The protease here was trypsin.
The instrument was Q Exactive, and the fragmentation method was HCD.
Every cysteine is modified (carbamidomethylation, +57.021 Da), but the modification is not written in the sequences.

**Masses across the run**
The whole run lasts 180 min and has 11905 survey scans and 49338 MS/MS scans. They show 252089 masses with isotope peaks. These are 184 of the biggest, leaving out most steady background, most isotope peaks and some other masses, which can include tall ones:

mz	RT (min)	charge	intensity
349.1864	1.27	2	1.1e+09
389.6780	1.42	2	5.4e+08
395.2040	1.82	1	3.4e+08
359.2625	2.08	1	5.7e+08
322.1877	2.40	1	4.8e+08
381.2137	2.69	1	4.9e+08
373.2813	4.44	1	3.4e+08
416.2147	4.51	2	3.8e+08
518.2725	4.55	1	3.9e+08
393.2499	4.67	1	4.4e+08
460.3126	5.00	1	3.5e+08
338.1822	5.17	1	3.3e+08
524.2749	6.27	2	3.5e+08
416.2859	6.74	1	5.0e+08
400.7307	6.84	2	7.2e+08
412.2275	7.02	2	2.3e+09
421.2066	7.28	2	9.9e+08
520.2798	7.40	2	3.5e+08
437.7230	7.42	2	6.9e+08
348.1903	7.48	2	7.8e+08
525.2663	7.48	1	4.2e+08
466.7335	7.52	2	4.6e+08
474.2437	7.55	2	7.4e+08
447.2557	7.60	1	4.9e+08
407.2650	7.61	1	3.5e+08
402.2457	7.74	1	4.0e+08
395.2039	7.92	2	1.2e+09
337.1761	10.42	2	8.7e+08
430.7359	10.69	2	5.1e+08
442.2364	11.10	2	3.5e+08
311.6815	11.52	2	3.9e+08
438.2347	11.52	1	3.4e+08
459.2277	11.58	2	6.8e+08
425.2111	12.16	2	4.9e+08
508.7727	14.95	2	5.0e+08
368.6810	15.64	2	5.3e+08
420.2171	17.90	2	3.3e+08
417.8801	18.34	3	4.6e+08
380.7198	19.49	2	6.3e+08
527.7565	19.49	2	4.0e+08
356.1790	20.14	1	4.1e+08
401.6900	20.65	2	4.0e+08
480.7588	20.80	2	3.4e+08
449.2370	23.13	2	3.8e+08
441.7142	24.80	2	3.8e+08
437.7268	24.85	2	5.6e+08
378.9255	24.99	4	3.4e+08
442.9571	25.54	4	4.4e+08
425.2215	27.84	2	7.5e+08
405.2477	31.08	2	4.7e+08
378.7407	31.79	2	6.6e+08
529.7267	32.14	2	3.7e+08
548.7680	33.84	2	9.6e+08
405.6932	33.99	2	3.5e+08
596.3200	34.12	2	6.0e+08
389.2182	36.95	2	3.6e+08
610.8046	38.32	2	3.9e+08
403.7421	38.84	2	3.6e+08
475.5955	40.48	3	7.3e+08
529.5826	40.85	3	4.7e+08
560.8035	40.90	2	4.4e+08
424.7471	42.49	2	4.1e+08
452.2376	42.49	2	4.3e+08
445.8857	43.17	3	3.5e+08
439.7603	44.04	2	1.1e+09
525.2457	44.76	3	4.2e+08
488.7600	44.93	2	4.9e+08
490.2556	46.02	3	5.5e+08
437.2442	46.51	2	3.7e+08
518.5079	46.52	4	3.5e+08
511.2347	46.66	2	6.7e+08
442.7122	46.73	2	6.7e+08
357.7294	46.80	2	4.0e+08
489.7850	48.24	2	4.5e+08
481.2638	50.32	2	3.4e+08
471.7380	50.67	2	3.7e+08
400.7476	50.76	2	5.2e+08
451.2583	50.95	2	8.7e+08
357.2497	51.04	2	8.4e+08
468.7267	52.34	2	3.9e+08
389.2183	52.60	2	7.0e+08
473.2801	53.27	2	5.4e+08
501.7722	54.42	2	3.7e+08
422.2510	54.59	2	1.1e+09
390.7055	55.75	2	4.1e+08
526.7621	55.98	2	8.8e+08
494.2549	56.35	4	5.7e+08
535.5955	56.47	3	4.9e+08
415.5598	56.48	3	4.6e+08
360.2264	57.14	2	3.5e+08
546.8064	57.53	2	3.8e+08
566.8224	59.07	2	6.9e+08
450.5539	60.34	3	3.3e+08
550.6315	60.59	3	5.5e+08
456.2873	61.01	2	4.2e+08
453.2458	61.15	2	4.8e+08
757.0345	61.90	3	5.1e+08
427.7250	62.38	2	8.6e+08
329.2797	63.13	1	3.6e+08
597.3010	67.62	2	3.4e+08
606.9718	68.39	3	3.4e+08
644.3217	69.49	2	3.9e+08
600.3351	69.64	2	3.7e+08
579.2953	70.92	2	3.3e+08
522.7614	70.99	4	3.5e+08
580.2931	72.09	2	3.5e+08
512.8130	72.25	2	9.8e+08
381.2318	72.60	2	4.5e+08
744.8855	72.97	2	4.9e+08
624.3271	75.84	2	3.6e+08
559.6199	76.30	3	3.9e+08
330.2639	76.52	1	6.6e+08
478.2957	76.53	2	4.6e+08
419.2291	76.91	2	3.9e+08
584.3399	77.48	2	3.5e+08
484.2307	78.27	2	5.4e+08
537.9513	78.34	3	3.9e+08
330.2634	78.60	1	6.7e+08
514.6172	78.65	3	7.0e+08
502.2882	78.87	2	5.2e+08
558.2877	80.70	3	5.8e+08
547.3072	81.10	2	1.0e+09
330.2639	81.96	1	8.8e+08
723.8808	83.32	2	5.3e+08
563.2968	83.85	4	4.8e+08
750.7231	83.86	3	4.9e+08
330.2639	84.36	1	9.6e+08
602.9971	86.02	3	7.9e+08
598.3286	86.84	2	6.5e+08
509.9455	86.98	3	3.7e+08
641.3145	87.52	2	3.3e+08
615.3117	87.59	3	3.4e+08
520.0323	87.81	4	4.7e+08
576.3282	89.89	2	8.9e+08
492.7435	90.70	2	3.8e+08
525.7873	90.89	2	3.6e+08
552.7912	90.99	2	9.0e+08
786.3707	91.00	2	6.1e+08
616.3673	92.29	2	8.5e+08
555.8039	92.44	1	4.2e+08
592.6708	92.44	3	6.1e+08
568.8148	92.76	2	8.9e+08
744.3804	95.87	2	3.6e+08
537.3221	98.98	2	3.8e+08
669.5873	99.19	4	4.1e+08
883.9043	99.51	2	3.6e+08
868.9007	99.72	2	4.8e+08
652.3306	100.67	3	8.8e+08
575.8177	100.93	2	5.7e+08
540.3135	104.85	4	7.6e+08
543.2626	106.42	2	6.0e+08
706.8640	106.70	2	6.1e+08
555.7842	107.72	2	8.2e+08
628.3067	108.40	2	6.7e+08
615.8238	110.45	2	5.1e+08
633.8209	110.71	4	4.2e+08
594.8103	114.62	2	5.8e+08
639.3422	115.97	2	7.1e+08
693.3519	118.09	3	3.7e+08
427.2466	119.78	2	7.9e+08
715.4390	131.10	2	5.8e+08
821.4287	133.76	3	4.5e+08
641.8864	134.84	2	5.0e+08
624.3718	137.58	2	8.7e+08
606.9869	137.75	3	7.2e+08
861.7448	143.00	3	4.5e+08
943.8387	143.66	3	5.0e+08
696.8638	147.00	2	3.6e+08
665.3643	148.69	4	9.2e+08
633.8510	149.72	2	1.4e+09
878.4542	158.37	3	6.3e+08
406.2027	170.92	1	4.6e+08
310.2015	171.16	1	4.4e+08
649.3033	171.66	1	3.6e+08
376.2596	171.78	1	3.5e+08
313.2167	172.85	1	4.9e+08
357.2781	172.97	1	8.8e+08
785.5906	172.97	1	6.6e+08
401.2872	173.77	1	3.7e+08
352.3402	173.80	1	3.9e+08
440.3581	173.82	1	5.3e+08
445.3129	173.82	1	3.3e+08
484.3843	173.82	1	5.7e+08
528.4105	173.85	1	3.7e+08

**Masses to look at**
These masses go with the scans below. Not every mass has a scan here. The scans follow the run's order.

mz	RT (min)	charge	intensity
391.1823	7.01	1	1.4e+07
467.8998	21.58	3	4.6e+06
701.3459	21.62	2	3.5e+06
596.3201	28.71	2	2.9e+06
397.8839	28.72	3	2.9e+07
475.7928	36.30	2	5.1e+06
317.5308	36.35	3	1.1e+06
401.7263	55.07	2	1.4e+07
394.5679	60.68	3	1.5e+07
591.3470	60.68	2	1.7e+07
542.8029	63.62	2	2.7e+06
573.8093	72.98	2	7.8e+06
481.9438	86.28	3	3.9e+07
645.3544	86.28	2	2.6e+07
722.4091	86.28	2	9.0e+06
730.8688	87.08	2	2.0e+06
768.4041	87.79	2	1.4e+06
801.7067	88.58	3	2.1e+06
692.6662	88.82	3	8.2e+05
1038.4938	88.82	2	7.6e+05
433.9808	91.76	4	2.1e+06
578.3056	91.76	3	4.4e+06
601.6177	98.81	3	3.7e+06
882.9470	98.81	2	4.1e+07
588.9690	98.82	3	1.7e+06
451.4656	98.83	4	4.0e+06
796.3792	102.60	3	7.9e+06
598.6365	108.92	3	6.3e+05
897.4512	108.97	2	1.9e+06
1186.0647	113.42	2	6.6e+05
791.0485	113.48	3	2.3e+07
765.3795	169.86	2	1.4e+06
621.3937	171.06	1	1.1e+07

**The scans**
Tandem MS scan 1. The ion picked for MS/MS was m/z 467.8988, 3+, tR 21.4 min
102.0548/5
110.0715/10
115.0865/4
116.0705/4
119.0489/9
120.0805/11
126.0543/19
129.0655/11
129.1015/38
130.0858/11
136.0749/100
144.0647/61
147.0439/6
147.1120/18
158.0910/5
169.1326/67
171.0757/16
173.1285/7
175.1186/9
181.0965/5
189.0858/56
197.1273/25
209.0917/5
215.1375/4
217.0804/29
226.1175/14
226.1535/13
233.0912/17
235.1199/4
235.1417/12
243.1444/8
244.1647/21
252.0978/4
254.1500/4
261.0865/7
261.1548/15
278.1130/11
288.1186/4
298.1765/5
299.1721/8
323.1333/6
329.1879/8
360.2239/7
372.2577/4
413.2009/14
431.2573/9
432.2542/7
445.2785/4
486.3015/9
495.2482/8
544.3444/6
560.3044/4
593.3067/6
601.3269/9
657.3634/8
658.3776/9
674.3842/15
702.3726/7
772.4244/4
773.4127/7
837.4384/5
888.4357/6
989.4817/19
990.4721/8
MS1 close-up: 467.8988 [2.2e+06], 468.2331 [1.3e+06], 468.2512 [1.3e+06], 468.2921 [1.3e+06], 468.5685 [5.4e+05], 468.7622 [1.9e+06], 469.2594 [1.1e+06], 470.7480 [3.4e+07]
Top hit: DTPVTDATDNKPK (prob. 99%)
Ions assigned: y1 147.1120, y2 244.1647, y3 372.2577, y4 486.3015, y5 601.3269, y6 702.3726, y7 773.4127, y8 888.4357, y9 989.4817, y9(2+) 495.2482, y11(2+) 593.3067, b2 217.0804, b4 413.2009, y1-18 129.1015, y1-17 130.0858, y2-18 226.1535, y4-17(2+) 235.1417, a2 189.0858, TDA internal 288.1186, TPV internal 298.1765

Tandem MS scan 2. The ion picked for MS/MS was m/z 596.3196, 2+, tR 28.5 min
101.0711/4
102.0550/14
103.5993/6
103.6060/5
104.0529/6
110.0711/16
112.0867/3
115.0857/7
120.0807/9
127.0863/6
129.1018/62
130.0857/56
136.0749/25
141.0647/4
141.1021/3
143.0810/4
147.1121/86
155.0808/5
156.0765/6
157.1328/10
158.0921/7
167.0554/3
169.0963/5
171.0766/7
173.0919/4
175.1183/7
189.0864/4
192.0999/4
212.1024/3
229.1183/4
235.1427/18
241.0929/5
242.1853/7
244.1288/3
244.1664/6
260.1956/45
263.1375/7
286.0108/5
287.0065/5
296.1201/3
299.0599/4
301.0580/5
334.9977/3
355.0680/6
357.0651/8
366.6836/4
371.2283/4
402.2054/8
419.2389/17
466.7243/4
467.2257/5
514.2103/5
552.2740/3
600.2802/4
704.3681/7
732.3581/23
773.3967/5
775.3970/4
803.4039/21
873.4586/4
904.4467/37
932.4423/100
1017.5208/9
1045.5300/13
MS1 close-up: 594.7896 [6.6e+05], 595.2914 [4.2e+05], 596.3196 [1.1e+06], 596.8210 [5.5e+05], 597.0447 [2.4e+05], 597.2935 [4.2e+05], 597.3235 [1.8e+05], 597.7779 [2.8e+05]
Top hit: YVRPSEAEIK (prob. 99%)
Ions assigned: y1 147.1121, y2 260.1956, y7 773.3967, b2 263.1375, b3 419.2389, b6 732.3581, b6(2+) 366.6836, b7 803.4039, b7(2+) 402.2054, b8 932.4423, b8(2+) 466.7243, b9 1045.5300, y1-18 129.1018, y1-17 130.0857, y2-18 242.1853, y3-18 371.2283, a2 235.1427, a6 704.3681, a8 904.4467, PSEAE internal 514.2103, imm(E) 102.0550, imm(R-17) 112.0867, imm(Y) 136.0749

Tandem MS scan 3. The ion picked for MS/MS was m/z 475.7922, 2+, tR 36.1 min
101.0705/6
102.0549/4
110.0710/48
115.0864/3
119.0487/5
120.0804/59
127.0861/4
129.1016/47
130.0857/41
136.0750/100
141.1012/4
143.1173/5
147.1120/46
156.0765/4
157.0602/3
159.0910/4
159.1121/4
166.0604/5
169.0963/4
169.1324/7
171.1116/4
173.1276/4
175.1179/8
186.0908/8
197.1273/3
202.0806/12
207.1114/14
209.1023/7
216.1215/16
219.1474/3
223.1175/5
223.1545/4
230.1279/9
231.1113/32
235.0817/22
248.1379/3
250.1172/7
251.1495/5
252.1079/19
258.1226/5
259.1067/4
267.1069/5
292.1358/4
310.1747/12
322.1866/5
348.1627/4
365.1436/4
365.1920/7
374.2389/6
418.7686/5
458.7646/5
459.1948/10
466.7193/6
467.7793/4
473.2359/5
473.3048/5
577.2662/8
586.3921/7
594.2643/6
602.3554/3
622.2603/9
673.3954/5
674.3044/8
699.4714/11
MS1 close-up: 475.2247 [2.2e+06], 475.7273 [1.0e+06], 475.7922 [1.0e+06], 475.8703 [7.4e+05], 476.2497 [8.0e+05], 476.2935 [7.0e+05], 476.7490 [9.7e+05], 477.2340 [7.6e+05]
Top hit: NHLLVGGIK (prob. 99%)
Ions assigned: y1 147.1120, y4 374.2389, y5 473.3048, y6 586.3921, y7 699.4714, y8(2+) 418.7686, b2 252.1079, b3 365.1920, y1-18 129.1016, y1-17 130.0857, b2-17 235.0817, b3-17 348.1627, imm(H) 110.0710

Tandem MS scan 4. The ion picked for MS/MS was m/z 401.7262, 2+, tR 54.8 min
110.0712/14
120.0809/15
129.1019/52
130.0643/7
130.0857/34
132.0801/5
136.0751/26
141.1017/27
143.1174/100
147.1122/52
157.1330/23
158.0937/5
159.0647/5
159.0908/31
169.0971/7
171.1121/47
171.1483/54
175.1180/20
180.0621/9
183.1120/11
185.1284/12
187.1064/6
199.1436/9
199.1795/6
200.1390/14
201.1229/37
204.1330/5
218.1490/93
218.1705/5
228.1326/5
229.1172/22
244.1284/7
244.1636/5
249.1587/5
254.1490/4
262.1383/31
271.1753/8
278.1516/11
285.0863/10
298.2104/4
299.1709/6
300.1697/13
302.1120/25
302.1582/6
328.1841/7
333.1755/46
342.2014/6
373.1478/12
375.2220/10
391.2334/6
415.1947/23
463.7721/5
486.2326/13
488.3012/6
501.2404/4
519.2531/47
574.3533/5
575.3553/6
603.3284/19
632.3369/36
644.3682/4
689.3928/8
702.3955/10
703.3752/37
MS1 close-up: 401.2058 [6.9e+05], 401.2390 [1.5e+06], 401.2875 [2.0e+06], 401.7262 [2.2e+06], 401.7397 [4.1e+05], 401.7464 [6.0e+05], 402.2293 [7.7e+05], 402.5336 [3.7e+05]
Top hit: VAIWDAK (prob. 99%)
Ions assigned: y1 147.1122, y2 218.1490, y3 333.1755, y4 519.2531, y5 632.3369, y6 703.3752, b2 171.1121, y1-18 129.1019, y1-17 130.0857, y2-18 200.1390, y2-17 201.1229, y4-18 501.2404, a2 143.1174, AI-28 internal 157.1330, AI internal 185.1284, IW internal 300.1697, WD internal 302.1120, WDA internal 373.1478, IWD internal 415.1947, AIWD internal 486.2326, imm(W) 159.0908

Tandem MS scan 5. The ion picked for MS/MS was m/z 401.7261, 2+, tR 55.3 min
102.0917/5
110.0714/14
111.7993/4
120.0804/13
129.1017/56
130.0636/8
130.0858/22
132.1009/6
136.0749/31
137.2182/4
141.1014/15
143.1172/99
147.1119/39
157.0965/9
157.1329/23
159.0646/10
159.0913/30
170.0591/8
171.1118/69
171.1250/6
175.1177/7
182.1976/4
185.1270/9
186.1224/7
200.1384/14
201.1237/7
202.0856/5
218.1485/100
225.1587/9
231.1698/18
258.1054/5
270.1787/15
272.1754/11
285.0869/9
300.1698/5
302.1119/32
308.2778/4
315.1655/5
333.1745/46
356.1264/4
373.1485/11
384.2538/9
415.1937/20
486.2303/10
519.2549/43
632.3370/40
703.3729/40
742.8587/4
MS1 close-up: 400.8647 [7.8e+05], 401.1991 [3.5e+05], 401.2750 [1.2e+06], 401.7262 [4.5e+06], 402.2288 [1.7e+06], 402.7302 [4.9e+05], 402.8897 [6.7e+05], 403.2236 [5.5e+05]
Same precursor as scan 4. Shared peaks include that scan's b2, y1, y2, y3, y4, y5 and y6.
Top hit: VAIWDAK (prob. 99%)
Ions assigned: y1 147.1119, y2 218.1485, y3 333.1745, y4 519.2549, y5 632.3370, y6 703.3729, b2 171.1118, y1-18 129.1017, y1-17 130.0858, y2-18 200.1384, y2-17 201.1237, y3-18 315.1655, a2 143.1172, AI-28 internal 157.1329, AI internal 185.1270, IW-28 internal 272.1754, IW internal 300.1698, WD internal 302.1119, WDA internal 373.1485, IWD internal 415.1937, AIWD internal 486.2303, imm(W) 159.0913

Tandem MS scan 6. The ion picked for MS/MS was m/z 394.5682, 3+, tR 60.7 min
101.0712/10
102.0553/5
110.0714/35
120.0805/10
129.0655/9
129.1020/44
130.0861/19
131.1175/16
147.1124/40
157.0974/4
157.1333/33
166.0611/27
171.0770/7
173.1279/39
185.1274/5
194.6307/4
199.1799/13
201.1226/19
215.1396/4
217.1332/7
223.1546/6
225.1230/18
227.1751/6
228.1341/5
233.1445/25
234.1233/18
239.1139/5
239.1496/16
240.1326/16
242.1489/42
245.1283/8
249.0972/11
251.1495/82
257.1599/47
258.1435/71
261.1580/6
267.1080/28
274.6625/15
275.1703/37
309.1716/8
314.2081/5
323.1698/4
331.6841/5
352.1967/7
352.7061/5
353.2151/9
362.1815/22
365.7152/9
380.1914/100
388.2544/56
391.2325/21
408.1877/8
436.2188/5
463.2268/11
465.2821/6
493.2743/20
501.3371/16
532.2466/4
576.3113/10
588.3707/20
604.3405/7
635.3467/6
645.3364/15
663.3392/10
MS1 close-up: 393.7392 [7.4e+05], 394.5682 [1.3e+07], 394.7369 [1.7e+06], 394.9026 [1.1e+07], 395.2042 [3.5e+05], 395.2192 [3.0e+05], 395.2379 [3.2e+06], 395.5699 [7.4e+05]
Top hit: IHELTSLIQK (prob. 99%)
Ions assigned: y1 147.1124, y2 275.1703, y3 388.2544, y3(2+) 194.6307, y4 501.3371, y5 588.3707, b2 251.1495, b3 380.1914, b4 493.2743, y1-18 129.1020, y1-17 130.0861, y2-18 257.1599, y2-17 258.1435, b3-18 362.1815, b5-18 576.3113, b6-18 663.3392, a2 223.1546, a3 352.1967, a4 465.2821, SL-28 internal 173.1279, LI-28 internal 199.1799, SL internal 201.1226, LT internal 215.1396, LI internal 227.1751, HE-28 internal 239.1139, IQ internal 242.1489, HE-18 internal 249.0972, HE internal 267.1080, SLI internal 314.2081, imm(Q) 101.0712, imm(E) 102.0553, imm(H) 110.0714

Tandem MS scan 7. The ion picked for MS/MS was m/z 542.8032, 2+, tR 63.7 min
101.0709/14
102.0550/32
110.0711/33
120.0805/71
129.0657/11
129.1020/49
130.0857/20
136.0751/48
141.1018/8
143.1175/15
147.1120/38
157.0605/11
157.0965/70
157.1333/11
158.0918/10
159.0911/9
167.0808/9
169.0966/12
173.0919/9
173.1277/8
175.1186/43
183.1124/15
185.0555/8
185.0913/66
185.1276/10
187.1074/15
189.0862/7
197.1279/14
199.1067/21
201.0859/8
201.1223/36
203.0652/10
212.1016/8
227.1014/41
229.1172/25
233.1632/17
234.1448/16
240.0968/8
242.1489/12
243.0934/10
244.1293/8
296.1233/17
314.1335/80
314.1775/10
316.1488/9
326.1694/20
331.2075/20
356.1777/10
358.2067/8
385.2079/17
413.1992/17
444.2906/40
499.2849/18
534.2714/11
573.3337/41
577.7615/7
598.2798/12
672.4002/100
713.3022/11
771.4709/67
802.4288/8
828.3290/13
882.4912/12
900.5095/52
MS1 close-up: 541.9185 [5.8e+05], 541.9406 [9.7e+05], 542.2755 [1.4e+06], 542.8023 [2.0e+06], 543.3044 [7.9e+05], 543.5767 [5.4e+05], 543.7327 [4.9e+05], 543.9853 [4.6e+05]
Top hit: SPEVVELGVR (prob. 99%)
Ions assigned: y1 175.1186, y3 331.2075, y4 444.2906, y5 573.3337, y6 672.4002, y7 771.4709, y8 900.5095, y9(2+) 499.2849, b2 185.0913, b3 314.1335, b4 413.1992, y1-17 158.0918, y3-17 314.1775, b2-18 167.0808, b3-18 296.1233, a2 157.0965, a4 385.2079, PE-28 internal 199.1067, EV-28 internal 201.1223, PE internal 227.1014, EV internal 229.1172, PEV internal 326.1694, imm(E) 102.0550

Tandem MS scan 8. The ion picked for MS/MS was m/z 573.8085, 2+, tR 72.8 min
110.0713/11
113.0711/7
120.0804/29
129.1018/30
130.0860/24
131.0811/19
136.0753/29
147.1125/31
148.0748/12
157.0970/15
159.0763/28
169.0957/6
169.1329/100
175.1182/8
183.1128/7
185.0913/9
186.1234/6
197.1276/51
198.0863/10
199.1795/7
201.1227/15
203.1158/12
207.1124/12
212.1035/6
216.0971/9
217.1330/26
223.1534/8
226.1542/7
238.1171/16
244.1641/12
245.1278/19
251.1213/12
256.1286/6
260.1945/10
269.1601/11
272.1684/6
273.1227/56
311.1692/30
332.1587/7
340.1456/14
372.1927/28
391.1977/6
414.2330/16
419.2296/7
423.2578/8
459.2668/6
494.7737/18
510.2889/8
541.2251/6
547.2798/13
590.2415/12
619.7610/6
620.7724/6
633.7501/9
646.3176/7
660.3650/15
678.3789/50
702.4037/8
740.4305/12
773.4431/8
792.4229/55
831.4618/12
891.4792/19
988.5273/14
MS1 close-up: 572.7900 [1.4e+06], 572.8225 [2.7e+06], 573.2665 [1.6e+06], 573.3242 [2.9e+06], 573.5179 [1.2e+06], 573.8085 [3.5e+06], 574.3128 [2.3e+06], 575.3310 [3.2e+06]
Top hit: GTPVNPASYLK (prob. 99%)
Ions assigned: y1 147.1125, y2 260.1945, y3 423.2578, y4 510.2889, y6 678.3789, y7 792.4229, y8 891.4792, y9 988.5273, y9(2+) 494.7737, b2 159.0763, b3 256.1286, y1-18 129.1018, y1-17 130.0860, y6-18 660.3650, b3-18 238.1171, a2 131.0811, PVN internal 311.1692, imm(Y) 136.0753

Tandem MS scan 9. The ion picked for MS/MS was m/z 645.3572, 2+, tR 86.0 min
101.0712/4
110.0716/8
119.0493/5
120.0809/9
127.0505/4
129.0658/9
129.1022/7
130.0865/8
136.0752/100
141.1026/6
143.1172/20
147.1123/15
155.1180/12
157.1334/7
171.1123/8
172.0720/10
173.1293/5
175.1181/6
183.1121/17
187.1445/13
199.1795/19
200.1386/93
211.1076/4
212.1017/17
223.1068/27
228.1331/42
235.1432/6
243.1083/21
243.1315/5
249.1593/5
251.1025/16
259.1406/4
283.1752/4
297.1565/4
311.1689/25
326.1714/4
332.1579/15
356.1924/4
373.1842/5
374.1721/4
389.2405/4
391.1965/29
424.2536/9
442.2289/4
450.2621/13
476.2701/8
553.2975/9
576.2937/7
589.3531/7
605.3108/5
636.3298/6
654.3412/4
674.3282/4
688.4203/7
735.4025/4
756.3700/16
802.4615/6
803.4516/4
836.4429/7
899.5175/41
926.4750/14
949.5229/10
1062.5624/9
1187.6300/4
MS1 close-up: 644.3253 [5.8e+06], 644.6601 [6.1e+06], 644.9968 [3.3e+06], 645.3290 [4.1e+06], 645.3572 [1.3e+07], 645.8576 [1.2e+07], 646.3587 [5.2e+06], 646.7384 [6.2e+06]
Top hit: NLYPNVIETVK (prob. 99%)
Ions assigned: y1 147.1123, y4 476.2701, y5 589.3531, y6 688.4203, y7 802.4615, y8 899.5175, y8(2+) 450.2621, b2 228.1331, b3 391.1965, y1-18 129.1022, y1-17 130.0865, b2-17 211.1076, b3-18 373.1842, b3-17 374.1721, a2 200.1386, PN internal 212.1017, IE internal 243.1315, PNV internal 311.1689, PNVI internal 424.2536, PNVIE internal 553.2975, PNVIET internal 654.3412, imm(Y) 136.0752

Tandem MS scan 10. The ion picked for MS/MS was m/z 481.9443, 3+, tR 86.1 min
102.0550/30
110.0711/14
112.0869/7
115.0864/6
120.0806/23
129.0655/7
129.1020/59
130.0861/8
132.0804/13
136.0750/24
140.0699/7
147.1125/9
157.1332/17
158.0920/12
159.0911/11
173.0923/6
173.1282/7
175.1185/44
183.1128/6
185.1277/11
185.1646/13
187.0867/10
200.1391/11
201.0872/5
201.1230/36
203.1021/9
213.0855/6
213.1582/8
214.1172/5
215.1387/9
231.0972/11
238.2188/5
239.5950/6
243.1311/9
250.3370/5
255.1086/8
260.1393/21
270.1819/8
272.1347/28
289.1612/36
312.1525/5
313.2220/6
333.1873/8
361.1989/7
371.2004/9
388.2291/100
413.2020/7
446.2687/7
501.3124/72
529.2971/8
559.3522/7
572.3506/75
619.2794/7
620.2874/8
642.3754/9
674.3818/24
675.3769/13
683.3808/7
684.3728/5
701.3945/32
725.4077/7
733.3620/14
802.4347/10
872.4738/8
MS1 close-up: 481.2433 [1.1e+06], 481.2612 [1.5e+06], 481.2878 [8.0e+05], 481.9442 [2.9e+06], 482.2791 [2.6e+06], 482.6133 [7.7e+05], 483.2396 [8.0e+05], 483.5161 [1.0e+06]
Top hit: AKLESLTEALVNR (prob. 98%)
Ions assigned: y1 175.1185, y2 289.1612, y3 388.2291, y4 501.3124, y5 572.3506, y6 701.3945, y7 802.4347, b2 200.1391, b3 313.2220, b5 529.2971, b6 642.3754, b8 872.4738, y1-17 158.0920, y2-17 272.1347, y3-17 371.2004, y6-18 683.3808, y6-17 684.3728, b2-17 183.1128, AL-28 internal 157.1332, EA-28 internal 173.0923, SL-28 internal 173.1282, AL internal 185.1277, LV-28 internal 185.1646, EA internal 201.0872, SL internal 201.1230, TE-28 internal 203.1021, TE-18 internal 213.0855, LV internal 213.1582, VN internal 214.1172, LT internal 215.1387, TE internal 231.0972, LE internal 243.1311, imm(E) 102.0550, imm(R-17) 112.0869

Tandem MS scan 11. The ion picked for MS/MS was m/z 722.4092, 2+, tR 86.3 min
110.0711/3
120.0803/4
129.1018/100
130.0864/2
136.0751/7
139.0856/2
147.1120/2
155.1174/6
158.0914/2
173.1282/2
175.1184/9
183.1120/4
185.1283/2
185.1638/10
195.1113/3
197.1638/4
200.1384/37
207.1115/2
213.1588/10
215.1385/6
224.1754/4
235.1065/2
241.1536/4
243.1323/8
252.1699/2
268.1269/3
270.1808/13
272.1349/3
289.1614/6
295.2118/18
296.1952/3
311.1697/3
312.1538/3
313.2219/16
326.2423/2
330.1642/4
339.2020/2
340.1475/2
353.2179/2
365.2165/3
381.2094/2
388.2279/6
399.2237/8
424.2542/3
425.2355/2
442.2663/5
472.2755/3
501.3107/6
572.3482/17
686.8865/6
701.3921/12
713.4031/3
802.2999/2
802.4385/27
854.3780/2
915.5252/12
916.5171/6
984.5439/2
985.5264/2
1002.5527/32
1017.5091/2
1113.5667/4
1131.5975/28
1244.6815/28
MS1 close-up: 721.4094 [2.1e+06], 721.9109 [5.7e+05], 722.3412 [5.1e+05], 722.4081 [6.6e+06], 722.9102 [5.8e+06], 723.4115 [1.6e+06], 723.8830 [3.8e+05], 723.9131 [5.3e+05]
Same neutral mass as scan 10, at another charge and at about the same time. Shared peaks include scan 10's b3, y1, y2, y3, y4, y5, y6 and y7.
Top hit: AKLESLTEALVNR (prob. 99%)
Ions assigned: y1 175.1184, y2 289.1614, y3 388.2279, y4 501.3107, y5 572.3482, y6 701.3921, y7 802.4385, y8 915.5252, y9 1002.5527, y10 1131.5975, y11 1244.6815, y12(2+) 686.8865, b2 200.1384, b3 313.2219, b4 442.2663, y1-17 158.0914, y2-17 272.1349, y9-18 984.5439, y9-17 985.5264, b2-17 183.1120, b3-18 295.2118, b3-17 296.1952, b4-18 424.2542, b4-17 425.2355, p-18(2+) 713.4031, AL internal 185.1283, LV-28 internal 185.1638, LV internal 213.1588, LT internal 215.1385, LE internal 243.1323, LES-18 internal 312.1538, LES internal 330.1642

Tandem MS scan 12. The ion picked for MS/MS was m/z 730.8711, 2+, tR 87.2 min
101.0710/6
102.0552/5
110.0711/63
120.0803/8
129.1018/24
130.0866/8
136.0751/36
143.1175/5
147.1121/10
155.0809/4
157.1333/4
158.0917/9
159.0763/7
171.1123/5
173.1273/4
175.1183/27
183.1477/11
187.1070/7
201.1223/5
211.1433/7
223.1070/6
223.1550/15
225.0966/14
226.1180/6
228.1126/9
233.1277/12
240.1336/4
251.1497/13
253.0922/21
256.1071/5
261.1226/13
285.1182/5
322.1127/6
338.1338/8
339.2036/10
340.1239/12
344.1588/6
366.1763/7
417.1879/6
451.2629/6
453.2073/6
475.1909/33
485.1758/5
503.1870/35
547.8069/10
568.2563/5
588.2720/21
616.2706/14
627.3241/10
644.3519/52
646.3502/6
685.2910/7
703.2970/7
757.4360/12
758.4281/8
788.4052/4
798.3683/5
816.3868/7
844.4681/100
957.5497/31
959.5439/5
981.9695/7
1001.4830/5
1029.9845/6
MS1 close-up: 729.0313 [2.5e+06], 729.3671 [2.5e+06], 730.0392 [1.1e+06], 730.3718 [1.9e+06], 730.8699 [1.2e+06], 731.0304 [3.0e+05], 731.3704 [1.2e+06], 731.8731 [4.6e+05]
Top hit: YSDHISLPIQMR picked at isotope +1 (prob. 99%)
Ions assigned: y1 175.1183, y5 644.3519, y6 757.4360, y7 844.4681, y8 957.5497, y9(2+) 547.8069, b4 503.1870, b5 616.2706, b6 703.2970, b7 816.3868, y1-17 158.0917, y3-17 417.1879, y5-17 627.3241, b4-18 485.1758, b6-18 685.2910, b7-18 798.3683, a2 223.1070, a3 338.1338, a4 475.1909, a5 588.2720, IS-28 internal 173.1273, LP-28 internal 183.1477, IS internal 201.1223, LP internal 211.1433, HI-28 internal 223.1550, DH-28 internal 225.0966, HI internal 251.1497, DH internal 253.0922, SDH-18 internal 322.1127, PIQ internal 339.2036, SDH internal 340.1239, DHI internal 366.1763, HISL internal 451.2629, SDHI internal 453.2073, imm(Q) 101.0710, imm(H) 110.0711, imm(Y) 136.0751

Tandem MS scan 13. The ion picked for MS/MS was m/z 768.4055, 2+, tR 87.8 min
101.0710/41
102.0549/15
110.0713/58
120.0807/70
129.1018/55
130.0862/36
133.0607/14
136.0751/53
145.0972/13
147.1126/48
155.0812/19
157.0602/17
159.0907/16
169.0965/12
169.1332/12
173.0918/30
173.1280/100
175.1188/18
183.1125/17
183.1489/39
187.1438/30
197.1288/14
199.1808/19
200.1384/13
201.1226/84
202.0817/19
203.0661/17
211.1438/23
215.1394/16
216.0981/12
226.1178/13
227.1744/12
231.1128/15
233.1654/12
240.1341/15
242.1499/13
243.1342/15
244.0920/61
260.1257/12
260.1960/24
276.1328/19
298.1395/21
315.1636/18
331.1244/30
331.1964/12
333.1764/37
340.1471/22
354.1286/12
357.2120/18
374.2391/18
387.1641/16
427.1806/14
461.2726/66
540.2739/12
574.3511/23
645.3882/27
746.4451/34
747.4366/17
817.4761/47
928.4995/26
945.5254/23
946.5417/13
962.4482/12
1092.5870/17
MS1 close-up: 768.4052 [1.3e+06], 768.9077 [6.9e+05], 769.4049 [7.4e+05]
Top hit: LSDQFQATAISNLK (prob. 99%)
Ions assigned: y1 147.1126, y2 260.1960, y3 374.2391, y4 461.2726, y5 574.3511, y6 645.3882, y7 746.4451, y8 817.4761, y9 945.5254, y10 1092.5870, b2 201.1226, b9 962.4482, y1-18 129.1018, y1-17 130.0862, y3-17 357.2120, y9-17 928.4995, b2-18 183.1125, b3-18 298.1395, b4-17 427.1806, a2 173.1280, AT-28 internal 145.0972, AT-18 internal 155.0812, AT internal 173.0918, SN internal 202.0817, SD internal 203.0661, DQ-28 internal 216.0981, DQ internal 244.0920, QF internal 276.1328, ISN internal 315.1636, SDQ internal 331.1244, imm(Q) 101.0710, imm(F) 120.0807

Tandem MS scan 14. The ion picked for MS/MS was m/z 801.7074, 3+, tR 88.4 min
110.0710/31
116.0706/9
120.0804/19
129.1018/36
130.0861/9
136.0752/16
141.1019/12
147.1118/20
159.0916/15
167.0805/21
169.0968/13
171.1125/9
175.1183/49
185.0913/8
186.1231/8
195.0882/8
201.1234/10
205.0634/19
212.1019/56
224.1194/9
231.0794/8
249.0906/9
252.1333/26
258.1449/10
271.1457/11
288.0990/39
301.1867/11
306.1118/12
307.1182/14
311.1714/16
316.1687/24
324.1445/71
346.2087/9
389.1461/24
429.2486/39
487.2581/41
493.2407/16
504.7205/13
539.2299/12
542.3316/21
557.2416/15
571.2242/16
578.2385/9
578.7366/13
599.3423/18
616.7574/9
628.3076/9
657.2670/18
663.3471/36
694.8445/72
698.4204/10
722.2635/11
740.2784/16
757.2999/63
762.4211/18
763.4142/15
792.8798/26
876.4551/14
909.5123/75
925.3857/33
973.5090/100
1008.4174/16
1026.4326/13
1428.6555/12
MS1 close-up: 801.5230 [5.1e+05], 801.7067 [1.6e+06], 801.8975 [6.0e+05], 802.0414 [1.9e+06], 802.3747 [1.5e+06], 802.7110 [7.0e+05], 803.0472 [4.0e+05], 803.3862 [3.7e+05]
Top hit: WHGNFDPATM[+15.9949]GTVPNVGLM[+15.9949]AQK (prob. 99%)
Ions assigned: y1 147.1118, y3 346.2087, y4 493.2407, y6 663.3471, y7 762.4211, y8 876.4551, y9 973.5090, y9(2+) 487.2581, b2 324.1445, b6 757.2999, b8 925.3857, b9 1026.4326, y1-18 129.1018, y1-17 130.0861, y2-17 258.1449, y7-64 698.4204, y9-64 909.5123, b6-17 740.2784, b9-18 1008.4174, b9-18(2+) 504.7205, b10-18(2+) 578.2385, b12-18(2+) 657.2670, PA-28 internal 141.1019, PA internal 169.0968, GL internal 171.1125, HG internal 195.0882, TV internal 201.1234, M[+15.9949]G internal 205.0634, PN internal 212.1019, TM[+15.9949]-18 internal 231.0794, TM[+15.9949] internal 249.0906, TM[+15.9949]G-18 internal 288.0990, TM[+15.9949]G internal 306.1118, VPN internal 311.1714, PNVGLM[+15.9949] internal 628.3076, imm(H) 110.0710, imm(F) 120.0804, imm(W) 159.0916, b10-18(2+) M+1 578.7366

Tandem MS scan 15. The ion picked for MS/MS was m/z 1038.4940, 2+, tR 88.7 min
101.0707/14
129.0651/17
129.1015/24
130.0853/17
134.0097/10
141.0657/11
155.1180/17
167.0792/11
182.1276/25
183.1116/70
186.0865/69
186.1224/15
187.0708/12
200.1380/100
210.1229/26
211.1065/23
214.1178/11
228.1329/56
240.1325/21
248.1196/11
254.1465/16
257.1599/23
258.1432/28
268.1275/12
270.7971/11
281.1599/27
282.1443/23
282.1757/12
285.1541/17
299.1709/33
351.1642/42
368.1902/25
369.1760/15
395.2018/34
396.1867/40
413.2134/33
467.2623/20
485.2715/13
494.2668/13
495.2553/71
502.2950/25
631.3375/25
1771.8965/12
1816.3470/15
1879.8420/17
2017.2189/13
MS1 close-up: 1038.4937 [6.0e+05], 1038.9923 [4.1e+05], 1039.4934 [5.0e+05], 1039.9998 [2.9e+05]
Top hit: QVANVGDADVDTM[+15.9949]IENLQK (prob. 90%)
Ions assigned: y4 502.2950, y5 631.3375, b2 228.1329, b3 299.1709, b4 413.2134, y1-18 129.1015, y1-17 130.0853, y2-18 257.1599, y2-17 258.1432, y4-17 485.2715, b2-18 210.1229, b2-17 211.1065, b3-18 281.1599, b3-17 282.1443, b4-18 395.2018, b4-17 396.1867, b5-18 494.2668, b5-17 495.2553, a1 101.0707, a2 200.1380, AN internal 186.0865, NV-28 internal 186.1224, DA internal 187.0708, NV internal 214.1178, VAN internal 285.1541

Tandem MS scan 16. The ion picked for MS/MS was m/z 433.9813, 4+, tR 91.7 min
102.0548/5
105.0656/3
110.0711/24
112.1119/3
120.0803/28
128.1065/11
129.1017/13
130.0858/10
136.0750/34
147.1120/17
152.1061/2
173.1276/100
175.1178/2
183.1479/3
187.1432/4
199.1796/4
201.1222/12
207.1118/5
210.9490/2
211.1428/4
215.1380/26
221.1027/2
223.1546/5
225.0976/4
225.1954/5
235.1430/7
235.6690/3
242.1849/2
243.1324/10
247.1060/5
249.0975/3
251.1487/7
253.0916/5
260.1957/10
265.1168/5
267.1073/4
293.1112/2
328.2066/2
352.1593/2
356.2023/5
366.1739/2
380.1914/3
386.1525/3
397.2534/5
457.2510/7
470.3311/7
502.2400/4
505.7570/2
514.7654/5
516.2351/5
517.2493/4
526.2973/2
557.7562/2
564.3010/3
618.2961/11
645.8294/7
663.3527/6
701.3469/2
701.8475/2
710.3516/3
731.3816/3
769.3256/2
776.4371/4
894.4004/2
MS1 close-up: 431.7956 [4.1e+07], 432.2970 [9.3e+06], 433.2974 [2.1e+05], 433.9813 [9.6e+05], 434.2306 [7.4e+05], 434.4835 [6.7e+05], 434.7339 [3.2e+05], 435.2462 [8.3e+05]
Top hit: SILEYVDHLHEHIK (prob. 99%)
Ions assigned: y1 147.1120, y2 260.1957, y3 397.2534, y4 526.2973, y5 663.3527, y6 776.4371, y7(2+) 457.2510, y8(2+) 514.7654, y9(2+) 564.3010, y10(2+) 645.8294, y11(2+) 710.3516, b2 201.1222, y1-18 129.1017, y1-17 130.0858, y2-18 242.1849, y8-18(2+) 505.7570, y11-18(2+) 701.3469, a2 173.1276, LE-28 internal 215.1380, HL-28 internal 223.1546, DH-28 internal 225.0976, LE internal 243.1324, HE-18 internal 249.0975, HL internal 251.1487, DH internal 253.0916, EY-28 internal 265.1168, HE internal 267.1073, EY internal 293.1112, VDH internal 352.1593, DHL internal 366.1739, LHE internal 380.1914, HLHE internal 517.2493, imm(E) 102.0548, imm(H) 110.0711, imm(Y) 136.0750, y11-18(2+) M+1 701.8475

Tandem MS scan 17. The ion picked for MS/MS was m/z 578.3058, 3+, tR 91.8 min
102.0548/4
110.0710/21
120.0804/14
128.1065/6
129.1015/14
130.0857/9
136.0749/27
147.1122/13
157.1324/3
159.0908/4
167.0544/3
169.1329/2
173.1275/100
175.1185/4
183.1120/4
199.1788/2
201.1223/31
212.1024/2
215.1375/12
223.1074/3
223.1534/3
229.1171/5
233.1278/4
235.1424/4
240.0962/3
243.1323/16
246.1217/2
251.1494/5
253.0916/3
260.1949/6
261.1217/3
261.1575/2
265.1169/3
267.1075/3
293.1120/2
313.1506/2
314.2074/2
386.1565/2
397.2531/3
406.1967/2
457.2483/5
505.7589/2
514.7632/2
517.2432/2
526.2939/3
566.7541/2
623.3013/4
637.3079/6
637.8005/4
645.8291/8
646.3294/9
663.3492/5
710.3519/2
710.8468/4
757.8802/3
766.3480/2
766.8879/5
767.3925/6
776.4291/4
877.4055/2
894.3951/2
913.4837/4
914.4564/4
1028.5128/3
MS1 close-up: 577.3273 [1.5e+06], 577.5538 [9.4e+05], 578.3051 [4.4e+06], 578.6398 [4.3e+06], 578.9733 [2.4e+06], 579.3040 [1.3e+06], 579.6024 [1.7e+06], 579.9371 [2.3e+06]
Same neutral mass as scan 16, in a different charge state and at about the same time. Shared peaks include scan 16's y3, y4, y5, y6, y7(2+), y8(2+), y10(2+) and y11(2+).
Top hit: SILEYVDHLHEHIK (prob. 99%)
Ions assigned: y1 147.1122, y2 260.1949, y3 397.2531, y4 526.2939, y5 663.3492, y6 776.4291, y7 913.4837, y7(2+) 457.2483, y8 1028.5128, y8(2+) 514.7632, y10(2+) 645.8291, y11(2+) 710.3519, y12(2+) 766.8879, b2 201.1223, b3 314.2074, y1-18 129.1015, y1-17 130.0857, y5-17 646.3294, y8-18(2+) 505.7589, y10-17(2+) 637.3079, y12-18(2+) 757.8802, b2-18 183.1120, a2 173.1275, LE-28 internal 215.1375, HL-28 internal 223.1534, LE internal 243.1323, HL internal 251.1494, DH internal 253.0916, EY-28 internal 265.1169, HE internal 267.1075, EY internal 293.1120, LEY internal 406.1967, imm(E) 102.0548, imm(H) 110.0710, imm(Y) 136.0749, y12(2+) M+1 767.3925

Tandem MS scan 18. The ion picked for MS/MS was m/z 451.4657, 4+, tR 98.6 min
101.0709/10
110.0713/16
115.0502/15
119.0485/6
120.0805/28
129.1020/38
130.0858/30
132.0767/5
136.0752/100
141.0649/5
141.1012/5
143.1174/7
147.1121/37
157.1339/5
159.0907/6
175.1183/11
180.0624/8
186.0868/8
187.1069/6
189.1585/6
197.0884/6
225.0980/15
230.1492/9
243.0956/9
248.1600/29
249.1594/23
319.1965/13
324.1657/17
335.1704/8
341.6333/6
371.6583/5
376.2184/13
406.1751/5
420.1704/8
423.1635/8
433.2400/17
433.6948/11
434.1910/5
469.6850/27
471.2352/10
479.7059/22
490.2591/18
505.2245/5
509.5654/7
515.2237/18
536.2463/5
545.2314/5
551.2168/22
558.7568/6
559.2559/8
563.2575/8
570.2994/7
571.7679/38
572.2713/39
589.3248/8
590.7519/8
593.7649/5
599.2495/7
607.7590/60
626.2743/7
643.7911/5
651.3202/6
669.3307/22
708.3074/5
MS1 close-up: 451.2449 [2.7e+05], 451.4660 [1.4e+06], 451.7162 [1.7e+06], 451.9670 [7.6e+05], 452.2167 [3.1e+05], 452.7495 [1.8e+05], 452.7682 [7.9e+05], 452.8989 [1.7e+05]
Top hit: LYGGQPANFLDVGGGATK plus a calcium ion in place of two protons (+37.947 Da), site not determined (prob. 90%)
Ions assigned: y1 147.1121, y2 248.1600, y3 319.1965, y4 376.2184, y5 433.2400, y6 490.2591, y7 589.3248, y8(2+) 371.6583, y11(2+) 558.7568, y1-18 129.1020, y1-17 130.0858, y2-18 230.1492, b7-18 669.3307, a2 249.1594, GGA internal 186.0868, imm(Q) 101.0709, imm(F) 120.0805, imm(Y) 136.0752, y11(2+) M+1 559.2559

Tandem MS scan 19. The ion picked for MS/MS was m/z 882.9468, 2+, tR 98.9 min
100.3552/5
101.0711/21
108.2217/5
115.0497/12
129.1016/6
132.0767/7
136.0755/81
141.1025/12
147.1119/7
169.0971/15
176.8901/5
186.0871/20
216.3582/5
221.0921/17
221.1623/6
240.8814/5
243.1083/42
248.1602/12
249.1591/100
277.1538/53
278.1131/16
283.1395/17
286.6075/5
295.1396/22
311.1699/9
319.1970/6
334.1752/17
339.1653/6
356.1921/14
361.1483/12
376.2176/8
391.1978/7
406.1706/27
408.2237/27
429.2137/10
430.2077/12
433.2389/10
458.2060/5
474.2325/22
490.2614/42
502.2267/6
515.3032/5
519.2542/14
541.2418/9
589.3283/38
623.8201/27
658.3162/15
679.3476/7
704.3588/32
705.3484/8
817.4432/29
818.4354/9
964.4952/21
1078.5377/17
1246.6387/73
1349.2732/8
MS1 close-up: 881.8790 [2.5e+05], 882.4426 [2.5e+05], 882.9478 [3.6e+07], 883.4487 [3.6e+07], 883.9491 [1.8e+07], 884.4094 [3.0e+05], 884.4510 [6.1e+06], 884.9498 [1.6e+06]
Relative to scan 18, this peptide measures about 37.95 Da lighter. Shared peaks include that scan's y1, y2, y3, y4, y5, y6 and y7.
Top hit: LYGGQPANFLDVGGGATK (prob. 99%)
Ions assigned: y1 147.1119, y2 248.1602, y3 319.1970, y4 376.2176, y5 433.2389, y6 490.2614, y7 589.3283, y8 704.3588, y9 817.4432, y10 964.4952, y11 1078.5377, y13 1246.6387, y13(2+) 623.8201, b2 277.1538, b3 334.1752, b4 391.1978, b5 519.2542, y1-18 129.1016, y14-17(2+) 679.3476, b5-17 502.2267, a2 249.1591, GG internal 115.0497, PA-28 internal 141.1025, PA internal 169.0971, GQ internal 186.0871, YG internal 221.0921, GGQ internal 243.1083, YGG internal 278.1131, GQP internal 283.1395, YGGQ internal 406.1706, PANF internal 430.2077, PANFLD internal 658.3162, imm(Q) 101.0711, imm(Y) 136.0755

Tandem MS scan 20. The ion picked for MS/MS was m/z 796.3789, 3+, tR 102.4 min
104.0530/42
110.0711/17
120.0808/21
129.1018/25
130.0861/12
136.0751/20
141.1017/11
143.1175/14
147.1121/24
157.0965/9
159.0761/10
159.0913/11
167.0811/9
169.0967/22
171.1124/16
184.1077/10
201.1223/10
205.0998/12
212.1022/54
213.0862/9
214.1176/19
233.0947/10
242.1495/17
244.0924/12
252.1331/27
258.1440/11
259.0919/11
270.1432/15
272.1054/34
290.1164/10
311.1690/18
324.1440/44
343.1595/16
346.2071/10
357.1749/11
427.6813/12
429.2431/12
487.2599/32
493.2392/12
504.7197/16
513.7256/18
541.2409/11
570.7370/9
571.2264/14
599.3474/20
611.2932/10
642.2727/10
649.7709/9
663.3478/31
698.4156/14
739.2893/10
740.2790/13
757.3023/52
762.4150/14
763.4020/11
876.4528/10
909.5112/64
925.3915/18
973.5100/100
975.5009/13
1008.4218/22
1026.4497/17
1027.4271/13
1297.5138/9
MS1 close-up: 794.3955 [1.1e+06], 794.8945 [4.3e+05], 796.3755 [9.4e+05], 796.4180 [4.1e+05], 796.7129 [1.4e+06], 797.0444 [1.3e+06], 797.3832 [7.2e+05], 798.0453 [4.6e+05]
Against scan 14, this peptide measures about 15.99 Da lighter. Shared peaks include scan 14's y1, y3, y4, y6, y7, y8, y9 and y9(2+).
Top hit: WHGNFDPATMGTVPNVGLM[+15.9949]AQK (prob. 99%)
Ions assigned: y1 147.1121, y3 346.2071, y4 493.2392, y6 663.3478, y7 762.4150, y8 876.4528, y9 973.5100, y9(2+) 487.2599, b2 324.1440, b5 642.2727, b6 757.3023, b7(2+) 427.6813, b8 925.3915, b9(2+) 513.7256, y1-18 129.1018, y1-17 130.0861, y2-17 258.1440, y4-64 429.2431, y6-64 599.3474, y7-64 698.4156, y9-64 909.5112, b6-18 739.2893, b6-17 740.2790, b9-18 1008.4218, b9-18(2+) 504.7197, PA-28 internal 141.1017, GL-28 internal 143.1175, VG internal 157.0965, GT internal 159.0761, PA internal 169.0967, GL internal 171.1124, PN-28 internal 184.1077, TV internal 201.1223, TM-28 internal 205.0998, PN internal 212.1022, DP internal 213.0862, NV internal 214.1176, TM internal 233.0947, PAT-18 internal 252.1331, PAT internal 270.1432, TMG-18 internal 272.1054, TMG internal 290.1164, VPN internal 311.1690, imm(M) 104.0530, imm(H) 110.0711, imm(F) 120.0808, imm(W) 159.0913

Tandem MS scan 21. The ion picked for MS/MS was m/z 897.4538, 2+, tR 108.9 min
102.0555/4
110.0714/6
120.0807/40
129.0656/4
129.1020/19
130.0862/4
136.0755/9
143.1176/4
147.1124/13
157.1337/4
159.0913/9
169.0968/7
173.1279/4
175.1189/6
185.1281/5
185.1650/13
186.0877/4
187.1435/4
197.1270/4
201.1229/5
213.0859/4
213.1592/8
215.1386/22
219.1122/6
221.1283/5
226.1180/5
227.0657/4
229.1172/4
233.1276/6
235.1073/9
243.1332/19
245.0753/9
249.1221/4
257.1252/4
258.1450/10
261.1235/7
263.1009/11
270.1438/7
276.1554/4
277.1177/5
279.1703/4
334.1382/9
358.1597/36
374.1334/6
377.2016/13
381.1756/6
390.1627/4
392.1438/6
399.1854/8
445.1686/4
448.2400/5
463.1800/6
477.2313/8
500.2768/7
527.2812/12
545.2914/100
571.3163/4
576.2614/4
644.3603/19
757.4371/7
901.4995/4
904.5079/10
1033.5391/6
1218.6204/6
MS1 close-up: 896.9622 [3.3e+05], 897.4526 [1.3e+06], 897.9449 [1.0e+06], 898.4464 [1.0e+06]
Top hit: IEDFAGQEFIVPATEK (prob. 99%)
Ions assigned: y1 147.1124, y2 276.1554, y3 377.2016, y4 448.2400, y5 545.2914, y6 644.3603, y7 757.4371, y8 904.5079, y9 1033.5391, y11 1218.6204, b2 243.1332, b3 358.1597, b5 576.2614, y1-18 129.1020, y1-17 130.0862, y2-18 258.1450, y5-18 527.2812, a2 215.1386, AG internal 129.0656, PA internal 169.0968, IV-28 internal 185.1650, GQ internal 186.0877, VP internal 197.1270, IV internal 213.1592, FA internal 219.1122, ED-18 internal 227.0657, DF-28 internal 235.1073, ED internal 245.0753, EF-28 internal 249.1221, AGQ internal 257.1252, DF internal 263.1009, PAT internal 270.1438, EF internal 277.1177, DFA internal 334.1382, EDF-18 internal 374.1334, EDF internal 392.1438, PATE internal 399.1854, EDFA internal 463.1800, imm(E) 102.0555, imm(F) 120.0807

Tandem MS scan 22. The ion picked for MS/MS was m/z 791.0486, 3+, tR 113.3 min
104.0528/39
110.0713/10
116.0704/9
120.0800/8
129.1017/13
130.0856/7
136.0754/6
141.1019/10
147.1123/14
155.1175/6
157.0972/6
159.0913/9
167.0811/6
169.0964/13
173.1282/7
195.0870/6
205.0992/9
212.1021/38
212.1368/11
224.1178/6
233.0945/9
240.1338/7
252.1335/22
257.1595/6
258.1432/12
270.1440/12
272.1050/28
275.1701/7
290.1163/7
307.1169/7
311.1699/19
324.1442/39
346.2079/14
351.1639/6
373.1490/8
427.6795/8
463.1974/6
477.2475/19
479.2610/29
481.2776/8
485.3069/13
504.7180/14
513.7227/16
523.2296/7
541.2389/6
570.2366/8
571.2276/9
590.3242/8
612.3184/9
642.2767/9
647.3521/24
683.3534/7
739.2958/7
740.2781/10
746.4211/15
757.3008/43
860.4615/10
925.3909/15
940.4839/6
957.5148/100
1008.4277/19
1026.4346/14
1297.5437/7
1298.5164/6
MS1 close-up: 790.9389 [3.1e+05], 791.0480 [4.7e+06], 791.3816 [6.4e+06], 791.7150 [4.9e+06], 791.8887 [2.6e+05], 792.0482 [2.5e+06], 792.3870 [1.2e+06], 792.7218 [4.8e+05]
Compared with scan 20, the neutral mass is about 15.99 Da lighter. The peaks in common include that scan's b2, b5, b6, b7(2+), b8, b9(2+), y1 and y3. Moved by the same mass: that scan's y4 to 477.2475, y6 to 647.3521, y7 to 746.4211, y8 to 860.4615, y9 to 957.5148.
Top hit: WHGNFDPATMGTVPNVGLMAQK (prob. 99%)
Ions assigned: y1 147.1123, y2 275.1701, y3 346.2079, y4 477.2475, y6 647.3521, y7 746.4211, y8 860.4615, y9 957.5148, y9(2+) 479.2610, b2 324.1442, b5 642.2767, b6 757.3008, b7(2+) 427.6795, b8 925.3909, b8(2+) 463.1974, b9 1026.4346, b9(2+) 513.7227, y1-18 129.1017, y1-17 130.0856, y2-18 257.1595, y2-17 258.1432, y9-17 940.4839, b6-18 739.2958, b6-17 740.2781, b9-18 1008.4277, b9-18(2+) 504.7180, b10-18(2+) 570.2366, b12-18 1297.5437, b12-17 1298.5164, PA-28 internal 141.1019, VG internal 157.0972, PA internal 169.0964, HG internal 195.0870, TM-28 internal 205.0992, PN internal 212.1021, TM internal 233.0945, PAT-18 internal 252.1335, PAT internal 270.1440, TMG-18 internal 272.1050, TMG internal 290.1163, VPN internal 311.1699, PNVGL internal 481.2776, PNVGLM internal 612.3184, imm(M) 104.0528, imm(H) 110.0713, imm(F) 120.0800, imm(W) 159.0913

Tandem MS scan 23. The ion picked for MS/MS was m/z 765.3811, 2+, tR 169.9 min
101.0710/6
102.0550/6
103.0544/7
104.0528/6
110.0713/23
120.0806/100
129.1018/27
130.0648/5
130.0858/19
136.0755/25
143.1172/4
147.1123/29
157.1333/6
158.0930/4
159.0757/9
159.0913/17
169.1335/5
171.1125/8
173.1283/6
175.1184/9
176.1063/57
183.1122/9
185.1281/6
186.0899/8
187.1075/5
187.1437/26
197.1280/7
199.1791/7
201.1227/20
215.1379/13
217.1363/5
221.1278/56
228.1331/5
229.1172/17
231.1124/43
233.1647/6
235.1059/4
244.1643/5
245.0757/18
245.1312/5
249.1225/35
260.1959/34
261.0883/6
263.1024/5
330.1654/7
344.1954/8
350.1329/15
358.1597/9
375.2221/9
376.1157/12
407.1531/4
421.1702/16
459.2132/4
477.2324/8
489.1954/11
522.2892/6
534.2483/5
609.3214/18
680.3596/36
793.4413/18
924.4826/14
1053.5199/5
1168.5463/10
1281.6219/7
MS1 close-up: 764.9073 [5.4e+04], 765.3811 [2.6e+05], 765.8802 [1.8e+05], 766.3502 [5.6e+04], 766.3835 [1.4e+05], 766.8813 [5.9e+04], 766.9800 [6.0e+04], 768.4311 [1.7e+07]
Top hit: FTLDEMIASFDIK (prob. 99%)
Ions assigned: y1 147.1123, y2 260.1959, y3 375.2221, y4 522.2892, y5 609.3214, y6 680.3596, y7 793.4413, y8 924.4826, y9 1053.5199, y10 1168.5463, y11 1281.6219, b2 249.1225, b4 477.2324, y1-18 129.1018, y1-17 130.0858, b2-18 231.1124, b3-18 344.1954, a2 221.1278, IA-28 internal 157.1333, AS internal 159.0757, IA internal 185.1281, TL-28 internal 187.1437, TL-18 internal 197.1280, LD-28 internal 201.1227, TL internal 215.1379, MI-28 internal 217.1363, LD internal 229.1172, SF internal 235.1059, DE internal 245.0757, MI internal 245.1312, EM internal 261.0883, FD internal 263.1024, TLD internal 330.1654, SFD internal 350.1329, LDE internal 358.1597, DEM internal 376.1157, ASFD internal 421.1702, LDEM internal 489.1954, imm(E) 102.0550, imm(M) 104.0528, imm(F) 120.0806

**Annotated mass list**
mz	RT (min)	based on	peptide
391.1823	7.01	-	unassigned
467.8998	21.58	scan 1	DTPVTDATDNKPK
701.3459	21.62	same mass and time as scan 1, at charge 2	DTPVTDATDNKPK
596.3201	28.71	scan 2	YVRPSEAEIK
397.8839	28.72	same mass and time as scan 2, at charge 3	YVRPSEAEIK
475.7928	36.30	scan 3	NHLLVGGIK
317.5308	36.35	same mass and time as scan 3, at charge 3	NHLLVGGIK
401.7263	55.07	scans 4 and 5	VAIWDAK
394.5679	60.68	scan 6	IHELTSLIQK
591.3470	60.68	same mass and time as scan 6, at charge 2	IHELTSLIQK
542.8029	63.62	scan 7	SPEVVELGVR
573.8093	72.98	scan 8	GTPVNPASYLK
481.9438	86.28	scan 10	AKLESLTEALVNR
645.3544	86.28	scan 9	NLYPNVIETVK
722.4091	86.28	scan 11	AKLESLTEALVNR
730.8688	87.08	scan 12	YSDHISLPIQMR picked at isotope +1
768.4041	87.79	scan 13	LSDQFQATAISNLK
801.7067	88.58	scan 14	WHGNFDPATM[+15.9949]GTVPNVGLM[+15.9949]AQK
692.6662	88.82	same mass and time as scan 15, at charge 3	QVANVGDADVDTM[+15.9949]IENLQK
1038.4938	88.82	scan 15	QVANVGDADVDTM[+15.9949]IENLQK
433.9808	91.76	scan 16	SILEYVDHLHEHIK
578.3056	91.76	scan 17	SILEYVDHLHEHIK
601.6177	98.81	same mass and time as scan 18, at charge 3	LYGGQPANFLDVGGGATK and a calcium ion in place of two protons (+37.947 Da), position not fixed by the fragments
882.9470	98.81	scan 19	LYGGQPANFLDVGGGATK
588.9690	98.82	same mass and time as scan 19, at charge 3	LYGGQPANFLDVGGGATK
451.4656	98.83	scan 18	LYGGQPANFLDVGGGATK with a calcium ion in place of two protons (+37.947 Da); the site is not settled
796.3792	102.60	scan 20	WHGNFDPATMGTVPNVGLM[+15.9949]AQK
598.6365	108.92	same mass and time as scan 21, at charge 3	IEDFAGQEFIVPATEK
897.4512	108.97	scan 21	IEDFAGQEFIVPATEK
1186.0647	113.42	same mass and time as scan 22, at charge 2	WHGNFDPATMGTVPNVGLMAQK
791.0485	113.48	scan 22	WHGNFDPATMGTVPNVGLMAQK
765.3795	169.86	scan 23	FTLDEMIASFDIK
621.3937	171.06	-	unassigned